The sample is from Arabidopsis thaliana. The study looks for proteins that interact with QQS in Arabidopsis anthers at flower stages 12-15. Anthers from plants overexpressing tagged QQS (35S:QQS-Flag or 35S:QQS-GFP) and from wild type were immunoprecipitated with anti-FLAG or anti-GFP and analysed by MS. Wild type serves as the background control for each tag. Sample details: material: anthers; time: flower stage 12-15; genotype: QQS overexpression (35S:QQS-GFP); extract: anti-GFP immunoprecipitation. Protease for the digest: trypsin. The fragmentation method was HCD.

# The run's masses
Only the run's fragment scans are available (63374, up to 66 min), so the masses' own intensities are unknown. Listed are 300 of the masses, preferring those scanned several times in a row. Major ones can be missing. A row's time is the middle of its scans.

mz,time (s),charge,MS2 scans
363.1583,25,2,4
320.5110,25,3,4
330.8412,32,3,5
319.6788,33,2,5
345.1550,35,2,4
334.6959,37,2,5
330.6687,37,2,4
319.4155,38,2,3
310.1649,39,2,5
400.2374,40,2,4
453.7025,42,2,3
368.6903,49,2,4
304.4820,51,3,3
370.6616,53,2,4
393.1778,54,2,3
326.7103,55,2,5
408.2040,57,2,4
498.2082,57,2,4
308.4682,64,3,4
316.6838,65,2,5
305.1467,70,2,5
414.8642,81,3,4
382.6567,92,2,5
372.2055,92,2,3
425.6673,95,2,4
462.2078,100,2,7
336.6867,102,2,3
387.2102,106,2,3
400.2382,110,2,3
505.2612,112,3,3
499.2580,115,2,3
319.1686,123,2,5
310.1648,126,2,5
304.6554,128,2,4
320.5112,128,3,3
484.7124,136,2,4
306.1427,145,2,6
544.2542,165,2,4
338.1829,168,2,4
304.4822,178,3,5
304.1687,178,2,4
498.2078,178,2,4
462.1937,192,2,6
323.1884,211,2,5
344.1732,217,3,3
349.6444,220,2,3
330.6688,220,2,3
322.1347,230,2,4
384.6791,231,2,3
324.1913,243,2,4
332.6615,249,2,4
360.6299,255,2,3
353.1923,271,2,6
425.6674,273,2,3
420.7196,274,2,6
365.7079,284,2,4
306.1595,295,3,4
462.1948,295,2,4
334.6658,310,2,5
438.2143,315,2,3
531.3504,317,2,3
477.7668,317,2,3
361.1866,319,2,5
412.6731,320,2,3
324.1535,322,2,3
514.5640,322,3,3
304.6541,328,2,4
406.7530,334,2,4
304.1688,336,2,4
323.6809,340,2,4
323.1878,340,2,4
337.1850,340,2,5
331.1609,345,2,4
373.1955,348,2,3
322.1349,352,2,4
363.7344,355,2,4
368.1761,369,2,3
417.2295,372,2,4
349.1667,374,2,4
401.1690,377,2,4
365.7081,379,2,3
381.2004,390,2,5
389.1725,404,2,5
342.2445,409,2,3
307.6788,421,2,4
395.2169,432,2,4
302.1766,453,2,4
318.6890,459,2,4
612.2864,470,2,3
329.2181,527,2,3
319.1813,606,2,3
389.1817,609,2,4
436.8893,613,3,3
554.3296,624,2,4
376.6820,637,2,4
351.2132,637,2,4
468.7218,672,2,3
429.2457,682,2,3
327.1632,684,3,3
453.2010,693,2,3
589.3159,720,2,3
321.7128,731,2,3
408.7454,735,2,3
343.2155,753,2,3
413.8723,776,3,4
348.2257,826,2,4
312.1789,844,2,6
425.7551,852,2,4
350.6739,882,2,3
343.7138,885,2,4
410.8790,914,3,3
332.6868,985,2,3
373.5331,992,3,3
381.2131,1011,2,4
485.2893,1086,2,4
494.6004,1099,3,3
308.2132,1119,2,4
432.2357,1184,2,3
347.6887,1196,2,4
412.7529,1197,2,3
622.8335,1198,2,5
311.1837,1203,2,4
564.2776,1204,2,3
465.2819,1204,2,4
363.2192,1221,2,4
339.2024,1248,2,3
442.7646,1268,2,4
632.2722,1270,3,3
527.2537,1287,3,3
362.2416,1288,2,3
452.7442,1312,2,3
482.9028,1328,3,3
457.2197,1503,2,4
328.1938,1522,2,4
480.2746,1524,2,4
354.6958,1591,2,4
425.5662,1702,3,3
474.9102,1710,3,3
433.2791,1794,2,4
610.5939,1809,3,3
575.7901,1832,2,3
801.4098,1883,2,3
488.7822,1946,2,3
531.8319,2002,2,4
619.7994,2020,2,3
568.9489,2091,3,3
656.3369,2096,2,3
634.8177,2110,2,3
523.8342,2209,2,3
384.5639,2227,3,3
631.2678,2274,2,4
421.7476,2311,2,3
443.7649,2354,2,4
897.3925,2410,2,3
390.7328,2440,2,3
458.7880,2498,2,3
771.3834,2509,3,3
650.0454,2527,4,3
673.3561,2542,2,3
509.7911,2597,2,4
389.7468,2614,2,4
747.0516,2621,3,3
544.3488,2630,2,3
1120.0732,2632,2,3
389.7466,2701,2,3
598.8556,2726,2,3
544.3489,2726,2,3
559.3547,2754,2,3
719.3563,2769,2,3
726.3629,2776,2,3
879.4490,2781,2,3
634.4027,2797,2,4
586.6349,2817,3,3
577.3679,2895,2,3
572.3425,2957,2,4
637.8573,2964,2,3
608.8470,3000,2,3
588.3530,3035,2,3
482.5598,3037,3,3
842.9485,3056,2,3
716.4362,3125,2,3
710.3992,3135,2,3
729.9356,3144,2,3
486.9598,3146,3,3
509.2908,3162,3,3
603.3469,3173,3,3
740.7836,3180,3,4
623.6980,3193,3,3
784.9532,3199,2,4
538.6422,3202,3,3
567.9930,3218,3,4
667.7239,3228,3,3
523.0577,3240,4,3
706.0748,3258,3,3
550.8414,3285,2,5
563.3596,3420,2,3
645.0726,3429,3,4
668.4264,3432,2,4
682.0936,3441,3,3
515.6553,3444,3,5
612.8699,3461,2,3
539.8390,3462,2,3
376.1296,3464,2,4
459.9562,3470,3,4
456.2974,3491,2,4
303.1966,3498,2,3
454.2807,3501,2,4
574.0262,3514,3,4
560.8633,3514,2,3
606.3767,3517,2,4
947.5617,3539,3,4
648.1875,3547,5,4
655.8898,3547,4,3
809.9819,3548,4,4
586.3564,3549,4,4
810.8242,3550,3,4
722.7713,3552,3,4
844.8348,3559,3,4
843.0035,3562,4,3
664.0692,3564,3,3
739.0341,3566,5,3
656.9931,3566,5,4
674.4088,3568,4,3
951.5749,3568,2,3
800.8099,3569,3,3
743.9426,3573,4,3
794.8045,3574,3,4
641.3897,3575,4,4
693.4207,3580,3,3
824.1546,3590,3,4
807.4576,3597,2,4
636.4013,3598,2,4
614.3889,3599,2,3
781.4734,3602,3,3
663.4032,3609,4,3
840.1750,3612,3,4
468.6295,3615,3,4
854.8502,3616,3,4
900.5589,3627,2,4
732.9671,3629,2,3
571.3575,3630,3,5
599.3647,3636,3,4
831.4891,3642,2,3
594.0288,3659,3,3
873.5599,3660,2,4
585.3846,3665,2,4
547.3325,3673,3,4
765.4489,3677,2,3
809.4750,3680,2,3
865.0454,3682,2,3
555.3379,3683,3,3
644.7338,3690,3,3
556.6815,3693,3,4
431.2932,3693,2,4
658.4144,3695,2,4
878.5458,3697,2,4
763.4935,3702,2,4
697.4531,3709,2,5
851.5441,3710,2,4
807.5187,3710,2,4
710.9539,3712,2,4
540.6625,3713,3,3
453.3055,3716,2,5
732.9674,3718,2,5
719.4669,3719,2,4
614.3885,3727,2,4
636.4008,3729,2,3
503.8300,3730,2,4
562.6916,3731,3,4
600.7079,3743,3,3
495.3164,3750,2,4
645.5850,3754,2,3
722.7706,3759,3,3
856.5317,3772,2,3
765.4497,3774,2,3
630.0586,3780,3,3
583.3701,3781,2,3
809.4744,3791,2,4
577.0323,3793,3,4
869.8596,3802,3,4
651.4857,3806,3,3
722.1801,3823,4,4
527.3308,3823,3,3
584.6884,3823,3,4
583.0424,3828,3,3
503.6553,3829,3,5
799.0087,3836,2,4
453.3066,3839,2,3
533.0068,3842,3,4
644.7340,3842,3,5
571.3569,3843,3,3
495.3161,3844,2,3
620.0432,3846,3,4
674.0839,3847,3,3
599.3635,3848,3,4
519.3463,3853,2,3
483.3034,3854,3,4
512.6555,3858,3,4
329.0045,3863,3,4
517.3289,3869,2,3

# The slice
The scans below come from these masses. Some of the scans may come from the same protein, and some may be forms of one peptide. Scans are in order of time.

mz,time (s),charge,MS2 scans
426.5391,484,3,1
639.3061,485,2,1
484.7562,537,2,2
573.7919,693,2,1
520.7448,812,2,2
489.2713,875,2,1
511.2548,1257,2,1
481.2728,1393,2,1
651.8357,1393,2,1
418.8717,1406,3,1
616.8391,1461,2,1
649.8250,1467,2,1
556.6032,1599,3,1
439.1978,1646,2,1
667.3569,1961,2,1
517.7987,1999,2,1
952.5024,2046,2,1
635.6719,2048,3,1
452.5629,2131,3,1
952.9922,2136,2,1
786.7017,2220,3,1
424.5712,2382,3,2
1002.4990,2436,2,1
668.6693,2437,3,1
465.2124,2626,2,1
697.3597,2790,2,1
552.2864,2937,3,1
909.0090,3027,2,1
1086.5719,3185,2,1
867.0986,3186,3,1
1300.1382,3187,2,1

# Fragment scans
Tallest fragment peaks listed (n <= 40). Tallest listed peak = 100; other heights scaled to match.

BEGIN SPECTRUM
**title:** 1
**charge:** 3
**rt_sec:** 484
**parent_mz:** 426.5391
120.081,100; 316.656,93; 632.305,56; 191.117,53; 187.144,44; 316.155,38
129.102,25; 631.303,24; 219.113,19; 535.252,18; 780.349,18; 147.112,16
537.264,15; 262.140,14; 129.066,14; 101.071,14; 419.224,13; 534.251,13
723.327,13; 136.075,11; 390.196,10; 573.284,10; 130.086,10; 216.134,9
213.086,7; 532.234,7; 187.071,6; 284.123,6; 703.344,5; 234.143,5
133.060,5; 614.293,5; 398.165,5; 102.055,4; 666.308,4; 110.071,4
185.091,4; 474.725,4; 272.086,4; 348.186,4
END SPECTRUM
Matched peaks: 129.102 [y1-H2O], 130.086 [y1-NH3], 147.112 [y1], 187.144 [a2], 262.140 [y2], 474.725 [y8++], 532.234 [y9++], 573.284 [y5]
Proposed peptide: TIDC[Carbamidomethyl]SKPVDDK
Confidence: probable
Competing matches: none close
From: Large ribosomal subunit protein eL22z (RPL22B, Q9M9W1) (or a close relative)

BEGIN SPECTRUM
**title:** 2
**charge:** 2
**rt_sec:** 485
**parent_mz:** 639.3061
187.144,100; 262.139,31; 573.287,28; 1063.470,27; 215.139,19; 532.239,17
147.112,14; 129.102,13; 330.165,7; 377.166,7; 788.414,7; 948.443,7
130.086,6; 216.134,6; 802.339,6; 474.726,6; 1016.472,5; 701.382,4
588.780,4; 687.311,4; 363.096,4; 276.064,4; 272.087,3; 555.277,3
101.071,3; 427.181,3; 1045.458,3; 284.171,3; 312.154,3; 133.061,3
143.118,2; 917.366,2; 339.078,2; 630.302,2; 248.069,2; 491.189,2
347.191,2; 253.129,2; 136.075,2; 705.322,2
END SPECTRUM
The same neutral mass as scan 1, at another charge and at about the same time. Recurring here: that scan's y1, y2, y5, y8++ and y9++.
Matched peaks: 129.102 [y1-H2O], 130.086 [y1-NH3], 147.112 [y1], 187.144 [a2], 215.139 [b2], 216.134 [int(SK)], 248.069 [int(C[Carbamidomethyl]S)], 262.139 [y2], 276.064 [int(DC[Carbamidomethyl])], 312.154 [b3-H2O], 330.165 [b3], 363.096 [int(DC[Carbamidomethyl]S)], 377.166 [y3], 427.181 [int(PVDD)], 474.726 [y8++], 491.189 [int(DC[Carbamidomethyl]SK)], 532.239 [y9++], 555.277 [y5-H2O], 573.287 [y5], 588.780 [y10++], 630.302 [parent-H2O++], 687.311 [b6-H2O], 701.382 [y6], 705.322 [b6], 788.414 [y7], 948.443 [y8], 1016.472 [b9], 1045.458 [y9-H2O], 1063.470 [y9]
Proposed peptide: TIDC[Carbamidomethyl]SKPVDDK
Confidence: confident
Competing matches: none close
From: Large ribosomal subunit protein eL22z (RPL22B, Q9M9W1) (or a close relative)

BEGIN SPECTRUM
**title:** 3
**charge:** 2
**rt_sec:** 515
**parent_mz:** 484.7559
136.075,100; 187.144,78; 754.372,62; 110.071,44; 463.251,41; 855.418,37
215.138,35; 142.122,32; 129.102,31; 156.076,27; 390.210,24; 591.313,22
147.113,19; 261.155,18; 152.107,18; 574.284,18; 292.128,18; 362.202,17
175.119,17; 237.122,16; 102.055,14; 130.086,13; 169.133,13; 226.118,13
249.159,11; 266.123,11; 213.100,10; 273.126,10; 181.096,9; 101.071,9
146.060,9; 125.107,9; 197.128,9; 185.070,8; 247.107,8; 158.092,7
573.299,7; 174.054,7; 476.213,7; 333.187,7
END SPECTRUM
Matched peaks: 101.071 [imm Q], 129.102 [y1-H2O], 130.086 [y1-NH3], 136.075 [imm Y], 147.113 [y1], 187.144 [a2], 197.128 [b2-H2O], 215.138 [b2], 261.155 [y2], 292.128 [int(YQ)], 362.202 [y3], 463.251 [y4], 573.299 [y5-H2O], 574.284 [y5-NH3], 591.313 [y5], 754.372 [y6], 855.418 [y7]
Proposed peptide: LTYQTTNK
Confidence: confident
Competing matches: none close
From: Large ribosomal subunit protein eL34x (RPL34C, Q9LJW6)

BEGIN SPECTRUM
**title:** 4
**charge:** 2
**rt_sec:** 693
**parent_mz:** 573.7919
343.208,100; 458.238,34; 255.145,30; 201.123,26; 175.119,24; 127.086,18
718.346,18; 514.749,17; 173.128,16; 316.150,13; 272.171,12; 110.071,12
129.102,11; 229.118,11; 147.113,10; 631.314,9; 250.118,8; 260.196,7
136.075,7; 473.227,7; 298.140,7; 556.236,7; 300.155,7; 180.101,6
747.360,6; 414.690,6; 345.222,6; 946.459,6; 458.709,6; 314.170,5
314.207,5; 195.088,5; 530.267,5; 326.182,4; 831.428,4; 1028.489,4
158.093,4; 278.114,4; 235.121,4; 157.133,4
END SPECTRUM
Matched peaks: 158.093 [y1-NH3], 173.128 [a2], 175.119 [y1], 201.123 [b2], 255.145 [y2-NH3], 272.171 [y2], 298.140 [b3-H2O], 316.150 [b3], 530.267 [y5], 631.314 [y6], 718.346 [y7], 831.428 [y8], 946.459 [y9]
Proposed peptide: LSDLSTSGNPR
Confidence: confident
Competing matches: none close
From: AT4g30600/F17I23_60 (At4g30600, Q9M0A0)

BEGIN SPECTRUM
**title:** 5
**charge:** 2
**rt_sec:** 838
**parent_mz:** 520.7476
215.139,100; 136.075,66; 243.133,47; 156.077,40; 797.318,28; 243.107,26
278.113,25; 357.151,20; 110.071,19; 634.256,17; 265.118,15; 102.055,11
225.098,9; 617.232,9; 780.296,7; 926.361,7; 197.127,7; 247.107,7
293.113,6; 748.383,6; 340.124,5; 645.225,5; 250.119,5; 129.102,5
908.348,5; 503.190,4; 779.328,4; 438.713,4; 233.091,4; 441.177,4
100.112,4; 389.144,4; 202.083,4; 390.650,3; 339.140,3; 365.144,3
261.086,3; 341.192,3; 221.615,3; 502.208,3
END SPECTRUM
Matched peaks: 102.055 [imm E], 110.071 [imm H], 129.102 [y1-H2O], 136.075 [imm Y], 265.118 [a2], 293.113 [b2], 341.192 [y3], 748.383 [y6]
Proposed peptide: YEYIMHGK
Confidence: probable
Competing matches: none close
From: DNA-directed RNA polymerases II, IV and V subunit 8B (NRPB8B, Q9M1A8) (or a close relative)

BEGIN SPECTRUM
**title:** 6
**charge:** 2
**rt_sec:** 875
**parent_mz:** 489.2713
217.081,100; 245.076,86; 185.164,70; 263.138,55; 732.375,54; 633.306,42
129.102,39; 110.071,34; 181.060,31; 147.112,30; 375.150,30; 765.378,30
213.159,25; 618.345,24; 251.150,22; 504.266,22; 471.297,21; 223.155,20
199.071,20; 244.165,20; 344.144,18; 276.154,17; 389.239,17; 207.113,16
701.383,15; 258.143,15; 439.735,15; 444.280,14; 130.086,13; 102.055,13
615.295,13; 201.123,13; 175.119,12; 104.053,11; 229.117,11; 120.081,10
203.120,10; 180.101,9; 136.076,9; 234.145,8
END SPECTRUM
Matched peaks: 104.053 [imm M], 129.102 [y1-H2O], 130.086 [y1-NH3], 147.112 [y1], 185.164 [a2], 213.159 [b2], 234.145 [y2], 439.735 [y8++], 444.280 [y4], 618.345 [y6], 701.383 [y7-CH4SO], 765.378 [y7]
Proposed peptide: VLM[Oxidation]SSPLSK
Confidence: confident
Competing matches: none close
From: Large ribosomal subunit protein uL24y (RPL26B, Q9FJX2)

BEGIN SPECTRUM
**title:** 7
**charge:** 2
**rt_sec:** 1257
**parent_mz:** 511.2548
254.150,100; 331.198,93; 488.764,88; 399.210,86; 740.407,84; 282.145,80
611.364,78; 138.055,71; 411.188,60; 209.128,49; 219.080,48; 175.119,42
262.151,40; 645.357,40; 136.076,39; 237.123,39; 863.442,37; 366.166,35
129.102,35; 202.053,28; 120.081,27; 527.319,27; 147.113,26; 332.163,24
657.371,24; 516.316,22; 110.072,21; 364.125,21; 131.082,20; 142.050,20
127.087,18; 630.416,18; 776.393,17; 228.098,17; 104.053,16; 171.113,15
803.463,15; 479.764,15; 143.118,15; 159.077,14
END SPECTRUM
Matched peaks: 104.053 [imm M], 131.082 [a2], 159.077 [b2], 175.119 [y1], 228.098 [b3-H2O], 516.316 [y4], 645.357 [y5], 776.393 [y6]
Proposed peptide: ASSMEEVLR
Confidence: probable
Competing matches: none close
From: Glycerate dehydrogenase HPR, peroxisomal (HPR, Q9C9W5)

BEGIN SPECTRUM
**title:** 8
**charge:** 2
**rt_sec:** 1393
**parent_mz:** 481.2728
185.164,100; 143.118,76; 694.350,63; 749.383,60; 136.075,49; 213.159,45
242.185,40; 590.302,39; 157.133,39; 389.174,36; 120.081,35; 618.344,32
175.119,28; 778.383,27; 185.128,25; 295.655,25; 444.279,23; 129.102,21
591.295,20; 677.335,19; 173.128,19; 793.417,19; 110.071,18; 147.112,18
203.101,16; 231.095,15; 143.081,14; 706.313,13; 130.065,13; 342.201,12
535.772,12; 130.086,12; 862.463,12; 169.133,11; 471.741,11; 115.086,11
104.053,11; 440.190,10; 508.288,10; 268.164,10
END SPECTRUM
Against scan 6, the neutral mass is about 16.00 Da lighter. Shared peaks include that scan's b2, y1, y4 and y6. Shifted by that mass: that scan's y7 to 749.383.
Matched peaks: 104.053 [imm M], 129.102 [y1-H2O], 130.086 [y1-NH3], 147.112 [y1], 185.164 [a2], 213.159 [b2], 444.279 [y4], 618.344 [y6], 749.383 [y7], 862.463 [y8]
Proposed peptide: VLMSSPLSK
Confidence: confident
Competing matches: none close
From: Large ribosomal subunit protein uL24y (RPL26B, Q9FJX2)

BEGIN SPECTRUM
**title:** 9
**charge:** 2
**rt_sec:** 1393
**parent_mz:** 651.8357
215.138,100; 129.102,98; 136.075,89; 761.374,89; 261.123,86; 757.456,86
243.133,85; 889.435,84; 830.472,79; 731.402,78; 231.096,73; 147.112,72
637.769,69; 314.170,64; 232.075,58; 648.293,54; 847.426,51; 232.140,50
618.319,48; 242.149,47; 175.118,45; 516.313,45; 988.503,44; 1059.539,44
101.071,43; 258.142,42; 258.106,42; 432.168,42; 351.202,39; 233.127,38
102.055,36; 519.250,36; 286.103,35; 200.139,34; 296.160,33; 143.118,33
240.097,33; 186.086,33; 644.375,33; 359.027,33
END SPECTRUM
Matched peaks: 175.118 [y1], 232.140 [y2], 519.250 [y5], 618.319 [y6], 731.402 [y7], 830.472 [y8]
Proposed peptide: NGSDVVLVDTAGR
Confidence: probable
Competing matches: none close
From: AT4g30600/F17I23_60 (At4g30600, Q9M0A0)
Looks chimeric with: ELAVQIQEESR (2+), giving 243.133 [b2], 314.170 [b3], 648.293 [y5], 761.374 [y6], 889.435 [y7], 988.503 [y8], 1059.539 [y9]

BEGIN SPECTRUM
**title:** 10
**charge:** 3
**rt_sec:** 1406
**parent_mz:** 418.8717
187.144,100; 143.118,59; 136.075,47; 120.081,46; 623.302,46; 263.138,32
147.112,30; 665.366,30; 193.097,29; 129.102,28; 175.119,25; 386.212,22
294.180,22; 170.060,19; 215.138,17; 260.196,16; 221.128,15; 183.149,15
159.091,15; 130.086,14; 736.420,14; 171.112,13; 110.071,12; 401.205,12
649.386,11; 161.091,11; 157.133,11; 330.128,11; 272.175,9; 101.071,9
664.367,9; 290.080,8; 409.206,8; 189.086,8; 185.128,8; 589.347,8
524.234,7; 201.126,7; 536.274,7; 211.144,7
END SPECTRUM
Matched peaks: 110.071 [imm H], 136.075 [imm Y], 159.091 [imm W], 175.119 [y1], 193.097 [a2], 386.212 [y3]
Proposed peptide: GYPIWHDPNR
Confidence: possible
Competing matches: none close
From: Glycerate dehydrogenase HPR, peroxisomal (HPR, Q9C9W5), if the peptide is right

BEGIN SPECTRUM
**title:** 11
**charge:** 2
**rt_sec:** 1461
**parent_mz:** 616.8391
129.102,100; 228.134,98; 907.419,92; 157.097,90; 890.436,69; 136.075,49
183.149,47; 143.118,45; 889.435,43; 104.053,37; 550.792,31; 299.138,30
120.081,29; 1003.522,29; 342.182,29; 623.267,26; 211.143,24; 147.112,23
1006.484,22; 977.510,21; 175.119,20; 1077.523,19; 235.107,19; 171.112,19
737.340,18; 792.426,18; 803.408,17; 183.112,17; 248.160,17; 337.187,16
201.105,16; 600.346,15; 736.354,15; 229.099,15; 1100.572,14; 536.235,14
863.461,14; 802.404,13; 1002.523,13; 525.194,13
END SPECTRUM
Matched peaks: 104.053 [imm M], 129.102 [a2], 147.112 [y1], 157.097 [b2], 248.160 [y2], 792.426 [y7], 863.461 [y8], 977.510 [y9]
Proposed peptide: VGVNASNVMITK
Confidence: confident
Competing matches: none close
From: Large ribosomal subunit protein uL24y (RPL26B, Q9FJX2)

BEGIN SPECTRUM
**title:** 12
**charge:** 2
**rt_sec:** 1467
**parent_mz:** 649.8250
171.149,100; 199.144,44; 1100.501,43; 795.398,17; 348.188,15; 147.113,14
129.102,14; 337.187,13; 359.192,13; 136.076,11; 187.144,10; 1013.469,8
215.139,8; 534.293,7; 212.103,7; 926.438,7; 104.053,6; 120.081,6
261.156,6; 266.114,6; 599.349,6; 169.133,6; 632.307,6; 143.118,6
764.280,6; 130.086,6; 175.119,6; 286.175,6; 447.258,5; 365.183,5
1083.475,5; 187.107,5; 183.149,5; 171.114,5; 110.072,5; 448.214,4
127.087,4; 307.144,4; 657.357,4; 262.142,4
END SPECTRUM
Matched peaks: 104.053 [imm M], 120.081 [imm F], 129.102 [y1-H2O], 130.086 [y1-NH3], 147.113 [y1], 171.149 [a2], 187.107 [int(VS)], 199.144 [b2], 261.156 [y2], 286.175 [b3], 348.188 [y3], 447.258 [y4], 534.293 [y5], 795.398 [y7], 926.438 [y8], 1013.469 [y9], 1083.475 [y10-NH3], 1100.501 [y10]
Proposed peptide: VVSSMFNSVSNK
Confidence: confident
Competing matches: none close
From: UDP-glucose 6-dehydrogenase 2 (UGD2, Q9LIA8)

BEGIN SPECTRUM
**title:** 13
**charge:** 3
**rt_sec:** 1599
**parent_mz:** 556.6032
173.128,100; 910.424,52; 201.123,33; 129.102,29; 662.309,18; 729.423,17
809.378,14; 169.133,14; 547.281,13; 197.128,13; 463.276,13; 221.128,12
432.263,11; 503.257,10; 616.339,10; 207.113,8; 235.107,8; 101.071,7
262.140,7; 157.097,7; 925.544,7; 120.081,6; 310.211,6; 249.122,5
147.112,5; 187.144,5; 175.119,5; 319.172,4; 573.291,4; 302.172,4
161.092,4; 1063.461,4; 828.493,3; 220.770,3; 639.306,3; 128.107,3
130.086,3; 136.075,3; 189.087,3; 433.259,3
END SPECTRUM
Relative to scan 2, the neutral mass is about 390.19 Da heavier. The peaks in common include that scan's y1, y2, y5 and y9.
Matched peaks: 120.081 [imm F], 129.102 [a2], 130.086 [y1-NH3], 147.112 [y1], 157.097 [b2], 189.087 [y3++], 262.140 [y2], 573.291 [y5], 639.306 [y11++], 1063.461 [y9]
Proposed peptide: GVSFTIDC[Carbamidomethyl]SKPVDDK
Confidence: probable
Competing matches: none close
From: Large ribosomal subunit protein eL22z (RPL22B, Q9M9W1) (or a close relative)
Looks chimeric with: TVTFDDLGSR (2+), giving 175.119 [y1], 201.123 [b2], 302.172 [b3], 319.172 [y3], 547.281 [y5], 662.309 [y6], 809.378 [y7], 910.424 [y8]

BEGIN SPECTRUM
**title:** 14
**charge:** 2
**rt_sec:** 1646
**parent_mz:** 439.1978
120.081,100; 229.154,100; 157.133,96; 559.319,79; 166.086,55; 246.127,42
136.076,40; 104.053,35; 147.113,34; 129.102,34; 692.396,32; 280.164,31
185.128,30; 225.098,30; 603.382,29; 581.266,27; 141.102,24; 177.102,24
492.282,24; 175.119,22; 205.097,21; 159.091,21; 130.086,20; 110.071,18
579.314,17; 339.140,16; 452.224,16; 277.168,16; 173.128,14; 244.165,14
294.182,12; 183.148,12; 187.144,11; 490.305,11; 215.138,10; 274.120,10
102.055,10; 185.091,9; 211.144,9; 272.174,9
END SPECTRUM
Matched peaks: 102.055 [imm E], 104.053 [imm M], 110.071 [imm H], 120.081 [imm F], 166.086 [y1], 225.098 [b2], 339.140 [b3], 452.224 [b4], 581.266 [b5]
Proposed peptide: SHNLEMF
Confidence: probable
Competing matches: none close
From: DNA-directed RNA polymerases II, IV and V subunit 8B (NRPB8B, Q9M1A8) (or a close relative)

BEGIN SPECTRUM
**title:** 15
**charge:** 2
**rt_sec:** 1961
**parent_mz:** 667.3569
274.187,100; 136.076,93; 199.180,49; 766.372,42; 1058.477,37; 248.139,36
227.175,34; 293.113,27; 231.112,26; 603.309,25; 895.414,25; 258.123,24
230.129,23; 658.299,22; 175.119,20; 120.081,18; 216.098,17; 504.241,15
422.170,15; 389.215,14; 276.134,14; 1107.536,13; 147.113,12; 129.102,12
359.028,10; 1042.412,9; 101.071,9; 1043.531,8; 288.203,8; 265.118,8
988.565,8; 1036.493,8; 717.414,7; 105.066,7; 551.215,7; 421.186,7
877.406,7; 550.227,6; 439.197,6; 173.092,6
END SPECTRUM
Matched peaks: 129.102 [y1-H2O], 147.113 [y1], 199.180 [a2], 227.175 [b2], 717.414 [y7], 1036.493 [y10], 1043.531 [y11-CH4SO], 1107.536 [y11]
Proposed peptide: ILAGDM[Oxidation]SALDLAK
Confidence: probable
Competing matches: none close
From: Protein-tyrosine-phosphatase PTP1 (PTP1, O82656)
Looks chimeric with: QFYEYVDDVR (2+), giving 175.119 [y1], 274.187 [y2], 276.134 [b2], 389.215 [y3], 439.197 [b3], 504.241 [y4], 603.309 [y5], 766.372 [y6], 895.414 [y7], 1058.477 [y8]

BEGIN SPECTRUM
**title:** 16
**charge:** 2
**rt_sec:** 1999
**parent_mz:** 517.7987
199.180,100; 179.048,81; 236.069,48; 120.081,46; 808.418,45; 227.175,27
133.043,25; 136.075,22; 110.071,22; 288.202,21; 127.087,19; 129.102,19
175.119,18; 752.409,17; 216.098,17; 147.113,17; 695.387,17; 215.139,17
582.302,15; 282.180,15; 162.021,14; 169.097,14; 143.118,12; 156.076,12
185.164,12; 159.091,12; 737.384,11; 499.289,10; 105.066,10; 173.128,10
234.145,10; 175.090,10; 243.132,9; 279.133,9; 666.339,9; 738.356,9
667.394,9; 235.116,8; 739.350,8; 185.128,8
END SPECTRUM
Matched peaks: 120.081 [imm F], 129.102 [y1-H2O], 147.113 [y1], 199.180 [a2], 227.175 [b2], 234.145 [y2], 666.339 [y6], 737.384 [y7], 808.418 [y8]
Proposed peptide: LIAAGDFISK
Confidence: confident
Competing matches: none close
From: Hydroxymethylglutaryl-CoA lyase, mitochondrial (HMGCL, O81027)

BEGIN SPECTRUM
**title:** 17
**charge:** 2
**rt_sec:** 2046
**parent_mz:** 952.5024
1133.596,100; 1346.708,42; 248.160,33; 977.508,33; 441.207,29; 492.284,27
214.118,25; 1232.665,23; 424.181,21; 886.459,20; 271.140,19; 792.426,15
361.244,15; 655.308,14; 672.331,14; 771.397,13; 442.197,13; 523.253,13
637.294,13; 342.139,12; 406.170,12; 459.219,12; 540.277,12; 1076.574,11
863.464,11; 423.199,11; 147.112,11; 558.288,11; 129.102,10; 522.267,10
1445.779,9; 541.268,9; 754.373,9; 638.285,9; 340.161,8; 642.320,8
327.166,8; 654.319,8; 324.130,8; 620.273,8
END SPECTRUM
Compared with scan 11, this peptide measures about 671.33 Da heavier. Recurring here: scan 11's y1, y2, y7, y8 and y9.
Matched peaks: 129.102 [y1-H2O], 147.112 [y1], 214.118 [b2], 248.160 [y2], 271.140 [b3], 340.161 [b4-H2O], 361.244 [y3], 441.207 [b5-H2O], 442.197 [b5-NH3], 459.219 [b5], 492.284 [y4], 540.277 [b6-H2O], 558.288 [b6], 654.319 [b7-H2O], 655.308 [b7-NH3], 672.331 [b7], 754.373 [b8-NH3], 771.397 [b8], 792.426 [y7], 863.464 [y8], 977.508 [y9], 1076.574 [y10], 1133.596 [y11], 1232.665 [y12], 1346.708 [y13], 1445.779 [y14]
Proposed peptide: VNGSTVNVGVNASNVMITK
Confidence: confident
Competing matches: none close
From: Large ribosomal subunit protein uL24y (RPL26B, Q9FJX2)

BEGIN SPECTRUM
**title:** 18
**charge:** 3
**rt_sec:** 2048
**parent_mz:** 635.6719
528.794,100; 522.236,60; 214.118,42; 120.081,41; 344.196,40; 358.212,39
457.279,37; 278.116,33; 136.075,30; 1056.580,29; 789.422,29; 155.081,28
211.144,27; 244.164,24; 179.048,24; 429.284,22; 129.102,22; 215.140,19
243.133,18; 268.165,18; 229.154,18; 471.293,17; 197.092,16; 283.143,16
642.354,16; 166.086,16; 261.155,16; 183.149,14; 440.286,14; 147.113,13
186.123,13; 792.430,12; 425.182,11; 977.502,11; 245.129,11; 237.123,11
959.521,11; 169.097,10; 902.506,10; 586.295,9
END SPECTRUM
Matched peaks: 129.102 [y1-H2O], 147.113 [y1], 186.123 [a2], 197.092 [b2-NH3], 214.118 [b2], 344.196 [y6-H2O++], 792.430 [y7], 977.502 [y9]
Proposed peptide: VNGSTVNVGVNASNVMITK with an M+1 precursor
Confidence: possible
Competing matches: none close
From: Large ribosomal subunit protein uL24y (RPL26B, Q9FJX2), if the peptide is right

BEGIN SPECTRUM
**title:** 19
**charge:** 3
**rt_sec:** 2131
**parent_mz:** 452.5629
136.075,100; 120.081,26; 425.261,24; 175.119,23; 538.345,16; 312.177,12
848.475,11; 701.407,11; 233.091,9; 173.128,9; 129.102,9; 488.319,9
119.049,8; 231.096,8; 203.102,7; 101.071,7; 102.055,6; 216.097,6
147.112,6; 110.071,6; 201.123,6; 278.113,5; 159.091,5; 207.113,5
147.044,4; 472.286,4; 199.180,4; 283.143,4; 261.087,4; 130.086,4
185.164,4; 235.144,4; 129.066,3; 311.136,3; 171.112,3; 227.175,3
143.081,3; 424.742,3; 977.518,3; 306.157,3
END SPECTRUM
Matched peaks: 102.055 [imm E], 110.071 [imm H], 120.081 [imm F], 136.075 [imm Y], 175.119 [y1], 199.180 [int(IL-CO)], 203.102 [int(TE-CO)], 216.097 [int(NT)], 227.175 [int(IL)], 231.096 [int(TE)], 261.087 [b2-NH3], 278.113 [b2], 283.143 [int(FY-CO)], 311.136 [int(FY)], 312.177 [y2], 424.742 [y6++], 425.261 [y3], 538.345 [y4], 701.407 [y5], 848.475 [y6], 977.518 [y7]
Proposed peptide: YNTEFYILHR
Confidence: confident
Competing matches: none close
From: Aspartate--tRNA ligase 2, cytoplasmic (IBI1, Q9M084)

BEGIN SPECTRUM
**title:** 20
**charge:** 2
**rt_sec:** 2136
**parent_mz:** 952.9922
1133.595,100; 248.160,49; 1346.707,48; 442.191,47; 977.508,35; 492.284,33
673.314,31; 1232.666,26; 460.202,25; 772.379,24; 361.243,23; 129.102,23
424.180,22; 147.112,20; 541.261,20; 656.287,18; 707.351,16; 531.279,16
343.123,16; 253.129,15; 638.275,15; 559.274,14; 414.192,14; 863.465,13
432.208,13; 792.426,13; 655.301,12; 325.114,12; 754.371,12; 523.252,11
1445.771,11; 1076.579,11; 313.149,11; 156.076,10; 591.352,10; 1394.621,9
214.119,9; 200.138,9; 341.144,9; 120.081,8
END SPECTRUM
Against scan 17, this peptide measures about 0.98 Da heavier. Recurring here: that scan's y7, y8, y9, y10, y11, y12, y13 and y14. Moved by the same mass: scan 17's b5 to 460.202, b6 to 559.274, b7 to 673.314, b8 to 772.379.
Matched peaks: 129.102 [y1-H2O], 147.112 [y1], 214.119 [int(VN)], 248.160 [y2], 341.144 [b4-H2O], 361.243 [y3], 432.208 [a5], 442.191 [b5-H2O], 460.202 [b5], 492.284 [y4], 531.279 [a6], 541.261 [b6-H2O], 559.274 [b6], 591.352 [y5], 655.301 [b7-H2O], 656.287 [b7-NH3], 673.314 [b7], 754.371 [b8-H2O], 772.379 [b8], 792.426 [y7], 863.465 [y8], 977.508 [y9], 1076.579 [y10], 1133.595 [y11], 1232.666 [y12], 1346.707 [y13], 1445.771 [y14]
Proposed peptide: VN[Deamidated]GSTVNVGVNASNVMITK
Confidence: likely
Competing matches: none close
From: Large ribosomal subunit protein uL24y (RPL26B, Q9FJX2), if the peptide is right

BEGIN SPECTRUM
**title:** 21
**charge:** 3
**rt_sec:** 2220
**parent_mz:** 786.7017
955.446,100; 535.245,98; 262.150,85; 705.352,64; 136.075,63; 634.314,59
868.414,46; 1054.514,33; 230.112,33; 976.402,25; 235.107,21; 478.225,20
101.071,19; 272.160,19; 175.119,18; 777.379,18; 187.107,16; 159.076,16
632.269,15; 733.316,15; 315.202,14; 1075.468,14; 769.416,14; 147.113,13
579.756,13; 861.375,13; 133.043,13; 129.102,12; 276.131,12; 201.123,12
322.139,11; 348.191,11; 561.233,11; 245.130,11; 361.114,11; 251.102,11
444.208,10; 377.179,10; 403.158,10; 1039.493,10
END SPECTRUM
Matched peaks: 101.071 [imm Q], 133.043 [imm C(cam)], 136.075 [imm Y], 159.076 [b2], 175.119 [y1], 187.107 [int(VS)], 201.123 [int(VT)], 230.112 [int(TQ)], 235.107 [int(YA)], 251.102 [int(SY)], 262.150 [y2], 272.160 [b3], 322.139 [int(SYA)], 361.114 [int(C[Carbamidomethyl]EA)], 377.179 [y3], 444.208 [int(DVTQ)], 478.225 [y4], 535.245 [y5], 561.233 [b5], 632.269 [b6], 634.314 [y6], 705.352 [y7], 733.316 [b7], 861.375 [b9], 868.414 [y8], 955.446 [y9], 976.402 [b10], 1054.514 [y10], 1075.468 [b11]
Proposed peptide: SALC[Carbamidomethyl]EATGADVTQVSYAVGTDSR
Confidence: confident
Competing matches: none close
From: UDP-glucose 6-dehydrogenase 2 (UGD2, Q9LIA8)

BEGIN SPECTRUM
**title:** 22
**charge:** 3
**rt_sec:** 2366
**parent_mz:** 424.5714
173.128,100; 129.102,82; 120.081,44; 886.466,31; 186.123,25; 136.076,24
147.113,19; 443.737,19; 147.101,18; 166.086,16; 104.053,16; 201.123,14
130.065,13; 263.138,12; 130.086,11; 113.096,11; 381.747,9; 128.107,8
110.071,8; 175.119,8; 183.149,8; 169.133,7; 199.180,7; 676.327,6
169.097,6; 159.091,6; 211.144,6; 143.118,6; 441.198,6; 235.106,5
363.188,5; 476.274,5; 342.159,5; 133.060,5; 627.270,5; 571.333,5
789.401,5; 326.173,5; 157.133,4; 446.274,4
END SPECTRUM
Matched peaks: 129.102 [y1-H2O], 130.086 [y1-NH3], 147.113 [y1], 159.091 [imm W], 173.128 [a2], 201.123 [b2], 326.173 [int(PLD)], 441.198 [int(PLDD)], 443.737 [y7++], 446.274 [y3], 676.327 [y5], 886.466 [y7]
Proposed peptide: SIGKPLDDWLK
Confidence: confident
Competing matches: none close
From: UDP-glucose 6-dehydrogenase 2 (UGD2, Q9LIA8)

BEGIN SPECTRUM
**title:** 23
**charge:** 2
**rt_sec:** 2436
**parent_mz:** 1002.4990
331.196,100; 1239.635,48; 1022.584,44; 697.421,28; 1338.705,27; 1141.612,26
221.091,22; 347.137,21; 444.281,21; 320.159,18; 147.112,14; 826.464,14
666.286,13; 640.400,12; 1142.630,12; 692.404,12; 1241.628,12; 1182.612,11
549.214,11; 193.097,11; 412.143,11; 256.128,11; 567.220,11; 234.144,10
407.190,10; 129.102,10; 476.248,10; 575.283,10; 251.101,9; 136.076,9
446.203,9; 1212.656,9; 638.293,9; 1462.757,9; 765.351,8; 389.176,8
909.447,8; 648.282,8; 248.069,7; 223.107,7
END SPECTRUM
Matched peaks: 129.102 [y1-H2O], 136.076 [imm Y], 147.112 [y1], 193.097 [a2], 221.091 [b2], 234.144 [y2], 248.069 [int(SC[Carbamidomethyl])], 320.159 [b3], 331.196 [y3], 347.137 [int(VSC[Carbamidomethyl])], 389.176 [b4-H2O], 407.190 [b4], 444.281 [y4], 446.203 [int(VSC[Carbamidomethyl]V)], 549.214 [b5-H2O], 567.220 [b5], 638.293 [a6], 640.400 [y6], 648.282 [b6-H2O], 666.286 [b6], 697.421 [y7], 765.351 [b7], 826.464 [y8], 1022.584 [y10], 1182.612 [y11], 1239.635 [y12], 1338.705 [y13]
Proposed peptide: GYVSC[Carbamidomethyl]VVGC[Carbamidomethyl]PVEGPVLPSK
Confidence: confident
Competing matches: none close
From: Hydroxymethylglutaryl-CoA lyase, mitochondrial (HMGCL, O81027)

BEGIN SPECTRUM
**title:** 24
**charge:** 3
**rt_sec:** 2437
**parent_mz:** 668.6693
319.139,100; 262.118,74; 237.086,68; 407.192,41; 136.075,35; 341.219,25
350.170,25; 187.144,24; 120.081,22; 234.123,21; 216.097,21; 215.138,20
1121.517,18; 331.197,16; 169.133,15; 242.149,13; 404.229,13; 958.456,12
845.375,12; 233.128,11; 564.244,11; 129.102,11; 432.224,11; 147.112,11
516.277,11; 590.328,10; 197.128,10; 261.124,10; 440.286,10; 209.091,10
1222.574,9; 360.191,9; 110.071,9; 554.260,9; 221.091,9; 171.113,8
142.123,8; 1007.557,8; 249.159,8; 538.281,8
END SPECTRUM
Same neutral mass as scan 23, in a different charge state and at about the same time. Shared peaks include scan 23's b2, b4, y1 and y3.
Matched peaks: 129.102 [y1-H2O], 136.075 [imm Y], 147.112 [y1], 221.091 [b2], 331.197 [y3], 407.192 [b4]
Proposed peptide: GYVSC[Carbamidomethyl]VVGC[Carbamidomethyl]PVEGPVLPSK
Confidence: possible
Competing matches: none close
From: Hydroxymethylglutaryl-CoA lyase, mitochondrial (HMGCL, O81027), if the peptide is right

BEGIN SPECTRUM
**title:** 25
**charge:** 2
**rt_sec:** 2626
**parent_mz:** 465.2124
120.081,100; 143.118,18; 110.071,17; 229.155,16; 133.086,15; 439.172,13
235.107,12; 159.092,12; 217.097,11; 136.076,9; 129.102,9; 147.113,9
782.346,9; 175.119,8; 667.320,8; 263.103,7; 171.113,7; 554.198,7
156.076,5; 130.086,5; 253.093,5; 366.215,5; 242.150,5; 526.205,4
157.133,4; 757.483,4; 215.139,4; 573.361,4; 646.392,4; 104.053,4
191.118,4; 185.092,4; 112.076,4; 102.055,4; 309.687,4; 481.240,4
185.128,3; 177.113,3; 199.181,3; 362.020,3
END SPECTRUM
Matched peaks: 110.071 [imm H], 120.081 [imm F], 159.092 [imm W], 229.155 [y2], 235.107 [a2], 253.093 [int(DH)], 263.103 [b2], 366.215 [y3], 439.172 [int(WDH)], 481.240 [y4], 554.198 [int(DWDH)], 667.320 [y5], 782.346 [y6]
Proposed peptide: FDWDHPL
Confidence: confident
Competing matches: none close
From: UDP-glucose 6-dehydrogenase 2 (UGD2, Q9LIA8) (or a close relative)

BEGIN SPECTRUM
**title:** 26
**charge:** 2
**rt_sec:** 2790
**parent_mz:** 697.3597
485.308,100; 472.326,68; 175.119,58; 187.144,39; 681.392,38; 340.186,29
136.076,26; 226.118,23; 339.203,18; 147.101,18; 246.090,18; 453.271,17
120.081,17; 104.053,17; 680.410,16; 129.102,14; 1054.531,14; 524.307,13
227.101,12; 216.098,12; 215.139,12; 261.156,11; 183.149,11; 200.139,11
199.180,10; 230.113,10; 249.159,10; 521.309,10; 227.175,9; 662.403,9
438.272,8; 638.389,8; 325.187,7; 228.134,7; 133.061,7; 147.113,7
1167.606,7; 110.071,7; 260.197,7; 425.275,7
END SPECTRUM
Matched peaks: 120.081 [imm F], 129.102 [y1-H2O], 147.113 [y1], 187.144 [a2], 215.139 [b2], 261.156 [y2], 521.309 [y4]
Proposed peptide: TIEQTWNLFNK
Confidence: probable
Competing matches: none close
From: Methylthioribose kinase (MTK, Q9C6D2)

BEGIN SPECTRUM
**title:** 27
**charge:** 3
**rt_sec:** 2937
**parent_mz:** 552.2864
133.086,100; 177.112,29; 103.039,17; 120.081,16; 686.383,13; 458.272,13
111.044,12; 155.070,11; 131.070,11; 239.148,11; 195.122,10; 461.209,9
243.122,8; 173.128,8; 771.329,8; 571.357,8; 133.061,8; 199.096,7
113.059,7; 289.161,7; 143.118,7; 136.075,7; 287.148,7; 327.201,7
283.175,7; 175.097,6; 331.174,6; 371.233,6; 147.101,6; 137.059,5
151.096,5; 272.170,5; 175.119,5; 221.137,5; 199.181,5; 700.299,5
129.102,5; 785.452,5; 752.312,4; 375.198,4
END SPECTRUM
Matched peaks: 175.119 [y1], 272.170 [y2], 458.272 [y4], 571.357 [y5], 686.383 [y6], 700.299 [b6], 771.329 [b7], 785.452 [y7]
Proposed peptide: C[Carbamidomethyl]PDVEVAVVDISVPR
Confidence: probable
Competing matches: none close
From: UDP-glucose 6-dehydrogenase 2 (UGD2, Q9LIA8)

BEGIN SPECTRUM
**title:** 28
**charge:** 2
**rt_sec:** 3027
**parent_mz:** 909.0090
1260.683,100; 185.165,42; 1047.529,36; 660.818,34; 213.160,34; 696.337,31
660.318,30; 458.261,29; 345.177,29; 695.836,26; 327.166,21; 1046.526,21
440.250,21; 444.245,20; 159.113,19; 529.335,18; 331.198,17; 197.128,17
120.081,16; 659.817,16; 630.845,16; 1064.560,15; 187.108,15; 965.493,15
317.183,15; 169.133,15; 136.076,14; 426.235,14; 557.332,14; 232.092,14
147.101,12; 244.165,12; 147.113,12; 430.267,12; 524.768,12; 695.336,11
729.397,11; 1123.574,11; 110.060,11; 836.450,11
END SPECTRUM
Matched peaks: 120.081 [imm F], 147.113 [y1], 159.113 [int(VS-CO)], 169.133 [int(PV-CO)], 185.165 [a2], 187.108 [int(VS)], 197.128 [int(PV)], 213.160 [b2], 232.092 [int(SSG)], 244.165 [y2], 331.198 [y3], 345.177 [int(SSGL)], 426.235 [b5-H2O], 430.267 [y4], 444.245 [b5], 529.335 [a6], 557.332 [b6], 630.845 [y12++], 836.450 [y8], 965.493 [y9], 1047.529 [y10-NH3], 1064.560 [y10], 1260.683 [y12]
Proposed peptide: LVSSGLPVVEATSFVSPK
Confidence: confident
Competing matches: none close
From: Hydroxymethylglutaryl-CoA lyase, mitochondrial (HMGCL, O81027)

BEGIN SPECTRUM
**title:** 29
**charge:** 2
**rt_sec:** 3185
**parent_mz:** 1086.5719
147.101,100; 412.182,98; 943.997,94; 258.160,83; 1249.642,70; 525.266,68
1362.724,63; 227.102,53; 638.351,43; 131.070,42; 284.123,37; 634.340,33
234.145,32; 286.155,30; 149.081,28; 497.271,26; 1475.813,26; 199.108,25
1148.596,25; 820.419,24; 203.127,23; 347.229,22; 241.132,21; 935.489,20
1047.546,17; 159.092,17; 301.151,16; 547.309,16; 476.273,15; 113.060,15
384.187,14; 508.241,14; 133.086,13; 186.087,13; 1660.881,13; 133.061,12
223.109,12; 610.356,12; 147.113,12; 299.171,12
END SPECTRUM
Matched peaks: 147.113 [y1], 159.092 [imm W], 186.087 [int(GQ)], 199.108 [int(PE-CO)], 227.102 [int(PE)], 234.145 [y2], 258.160 [a2], 284.123 [int(PEG)], 286.155 [b2], 299.171 [int(GQI)], 347.229 [y3], 412.182 [int(PEGQ)], 476.273 [y4], 525.266 [int(PEGQI)], 547.309 [y5], 634.340 [y6], 638.351 [int(PEGQII)], 820.419 [y7], 935.489 [y17-NH3++], 943.997 [y17++], 1047.546 [y9], 1148.596 [y10], 1249.642 [y11], 1362.724 [y12], 1475.813 [y13], 1660.881 [y15]
Proposed peptide: WVPEGQIITTNLWSAELSK
Confidence: confident
Competing matches: none close
From: UDP-glucose 6-dehydrogenase 2 (UGD2, Q9LIA8) (or a close relative)

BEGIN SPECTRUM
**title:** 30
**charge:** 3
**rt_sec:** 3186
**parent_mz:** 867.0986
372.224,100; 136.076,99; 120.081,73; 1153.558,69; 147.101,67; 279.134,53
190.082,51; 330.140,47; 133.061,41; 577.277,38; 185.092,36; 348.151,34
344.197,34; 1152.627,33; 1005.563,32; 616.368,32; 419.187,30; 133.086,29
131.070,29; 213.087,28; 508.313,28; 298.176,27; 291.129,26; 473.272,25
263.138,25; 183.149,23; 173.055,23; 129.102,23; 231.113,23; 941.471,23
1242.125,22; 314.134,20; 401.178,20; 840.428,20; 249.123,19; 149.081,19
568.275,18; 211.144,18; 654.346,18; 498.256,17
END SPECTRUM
Matched peaks: 120.081 [imm F], 129.102 [y1-H2O], 136.076 [imm Y], 231.113 [b2-H2O], 249.123 [b2], 314.134 [int(TPD)], 344.197 [b3-H2O], 372.224 [y4], 473.272 [y5], 568.275 [y11-H2O++], 577.277 [y11++], 654.346 [int(PTLNLD)], 840.428 [y8], 941.471 [y9], 1153.558 [y11]
Proposed peptide: FTLAMAPTLNLDGTPDTGYFTPGAK
Confidence: probable
Competing matches: none close
From: DNA-directed RNA polymerases II, IV and V subunit 8B (NRPB8B, Q9M1A8)

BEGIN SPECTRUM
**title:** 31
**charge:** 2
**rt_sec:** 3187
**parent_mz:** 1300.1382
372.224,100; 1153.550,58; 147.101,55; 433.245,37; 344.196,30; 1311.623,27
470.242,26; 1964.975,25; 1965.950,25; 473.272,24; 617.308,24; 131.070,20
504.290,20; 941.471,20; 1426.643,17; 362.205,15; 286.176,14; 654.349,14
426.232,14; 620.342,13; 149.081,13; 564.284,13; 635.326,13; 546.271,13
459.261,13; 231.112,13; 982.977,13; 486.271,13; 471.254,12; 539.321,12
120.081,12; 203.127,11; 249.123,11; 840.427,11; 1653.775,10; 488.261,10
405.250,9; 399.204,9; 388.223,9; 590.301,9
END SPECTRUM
Same neutral mass as scan 30, in a different charge state and at about the same time. The peaks in common include scan 30's b2, y4, y5, y8, y9 and y11.
Matched peaks: 120.081 [imm F], 231.112 [b2-H2O], 249.123 [b2], 286.176 [int(TLA)], 344.196 [b3-H2O], 362.205 [b3], 372.224 [y4], 405.250 [a4], 426.232 [int(PTLN)], 433.245 [b4], 473.272 [y5], 539.321 [int(PTLNL)], 546.271 [b5-H2O], 564.284 [b5], 617.308 [b6-H2O], 620.342 [y6], 635.326 [b6], 654.349 [int(PTLNLD)], 840.427 [y8], 941.471 [y9], 982.977 [y19++], 1153.550 [y11], 1311.623 [y13], 1426.643 [y14], 1653.775 [y16], 1964.975 [y19]
Proposed peptide: FTLAMAPTLNLDGTPDTGYFTPGAK
Confidence: confident
Competing matches: none close
From: DNA-directed RNA polymerases II, IV and V subunit 8B (NRPB8B, Q9M1A8)

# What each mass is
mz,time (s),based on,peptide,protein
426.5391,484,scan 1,TIDC[Carbamidomethyl]SKPVDDK,RPL22B (or a close relative)
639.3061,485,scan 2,TIDC[Carbamidomethyl]SKPVDDK,RPL22B (or a close relative)
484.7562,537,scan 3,LTYQTTNK,RPL34C
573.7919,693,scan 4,LSDLSTSGNPR,AT4g30600/F17I23_60 (Q9M0A0)
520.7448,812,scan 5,YEYIMHGK,NRPB8B (or a close relative)
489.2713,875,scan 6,VLM[Oxidation]SSPLSK,RPL26B
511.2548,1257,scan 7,ASSMEEVLR,HPR
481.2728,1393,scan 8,VLMSSPLSK,RPL26B
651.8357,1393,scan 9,NGSDVVLVDTAGR,AT4g30600/F17I23_60 (Q9M0A0)
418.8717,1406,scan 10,GYPIWHDPNR (only a guess),"HPR, if the peptide is right"
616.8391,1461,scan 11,VGVNASNVMITK,RPL26B
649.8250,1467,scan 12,VVSSMFNSVSNK,UGD2
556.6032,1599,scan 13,GVSFTIDC[Carbamidomethyl]SKPVDDK,RPL22B (or a close relative)
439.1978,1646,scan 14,SHNLEMF,NRPB8B (or a close relative)
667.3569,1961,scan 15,ILAGDM[Oxidation]SALDLAK,PTP1
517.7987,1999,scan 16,LIAAGDFISK,HMGCL
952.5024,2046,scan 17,VNGSTVNVGVNASNVMITK,RPL26B
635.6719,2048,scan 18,VNGSTVNVGVNASNVMITK with an M+1 precursor (uncertain),"RPL26B, if the peptide is right"
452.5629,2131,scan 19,YNTEFYILHR,IBI1
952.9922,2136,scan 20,VN[Deamidated]GSTVNVGVNASNVMITK (uncertain),"RPL26B, if the peptide is right"
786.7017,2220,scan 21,SALC[Carbamidomethyl]EATGADVTQVSYAVGTDSR,UGD2
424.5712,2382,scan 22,SIGKPLDDWLK,UGD2
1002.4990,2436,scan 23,GYVSC[Carbamidomethyl]VVGC[Carbamidomethyl]PVEGPVLPSK,HMGCL
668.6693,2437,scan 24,GYVSC[Carbamidomethyl]VVGC[Carbamidomethyl]PVEGPVLPSK (uncertain),"HMGCL, if the peptide is right"
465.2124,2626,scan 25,FDWDHPL,UGD2 (or a close relative)
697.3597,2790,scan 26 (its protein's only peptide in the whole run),TIEQTWNLFNK,MTK (rests on one peptide)
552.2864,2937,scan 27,C[Carbamidomethyl]PDVEVAVVDISVPR,UGD2
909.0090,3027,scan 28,LVSSGLPVVEATSFVSPK,HMGCL
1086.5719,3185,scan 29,WVPEGQIITTNLWSAELSK,UGD2 (or a close relative)
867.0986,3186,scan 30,FTLAMAPTLNLDGTPDTGYFTPGAK,NRPB8B
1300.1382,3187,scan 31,FTLAMAPTLNLDGTPDTGYFTPGAK,NRPB8B

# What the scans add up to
- Scans 1, 2 and 13: 2 peptides of Large ribosomal subunit protein eL22z (RPL22B, Q9M9W1). These scans cover residues 15-29 of its 124 residues. Each could also come from a close relative.
- Scans 4 and 9: 2 peptides of AT4g30600/F17I23_60 (At4g30600, Q9M0A0). These scans cover residues 509-521 and 567-577 of its 634 residues.
- Scans 5, 14, 30 and 31: 3 peptides of DNA-directed RNA polymerases II, IV and V subunit 8B (NRPB8B, Q9M1A8). These scans cover residues 34-40, 58-82 and 89-96 of its 146 residues. 2 of the peptides could also come from a close relative.
- Scans 6, 8, 11 and 17: 3 peptides of Large ribosomal subunit protein uL24y (RPL26B, Q9FJX2). These scans cover residues 28-36 and 89-107 of its 146 residues. Scans 18 and 20 may belong here too.
- Scans 12, 21, 22, 25, 27 and 29: 6 peptides of UDP-glucose 6-dehydrogenase 2 (UGD2, Q9LIA8). These scans cover residues 24-38, 198-216, 234-256, 314-325, 381-387 and 464-474 of its 480 residues. 2 of the peptides could also come from a close relative.
- Scans 16, 23 and 28: 3 peptides of Hydroxymethylglutaryl-CoA lyase, mitochondrial (HMGCL, O81027). These scans cover residues 198-215, 301-319 and 434-443 of its 468 residues. Scan 24 may belong here too.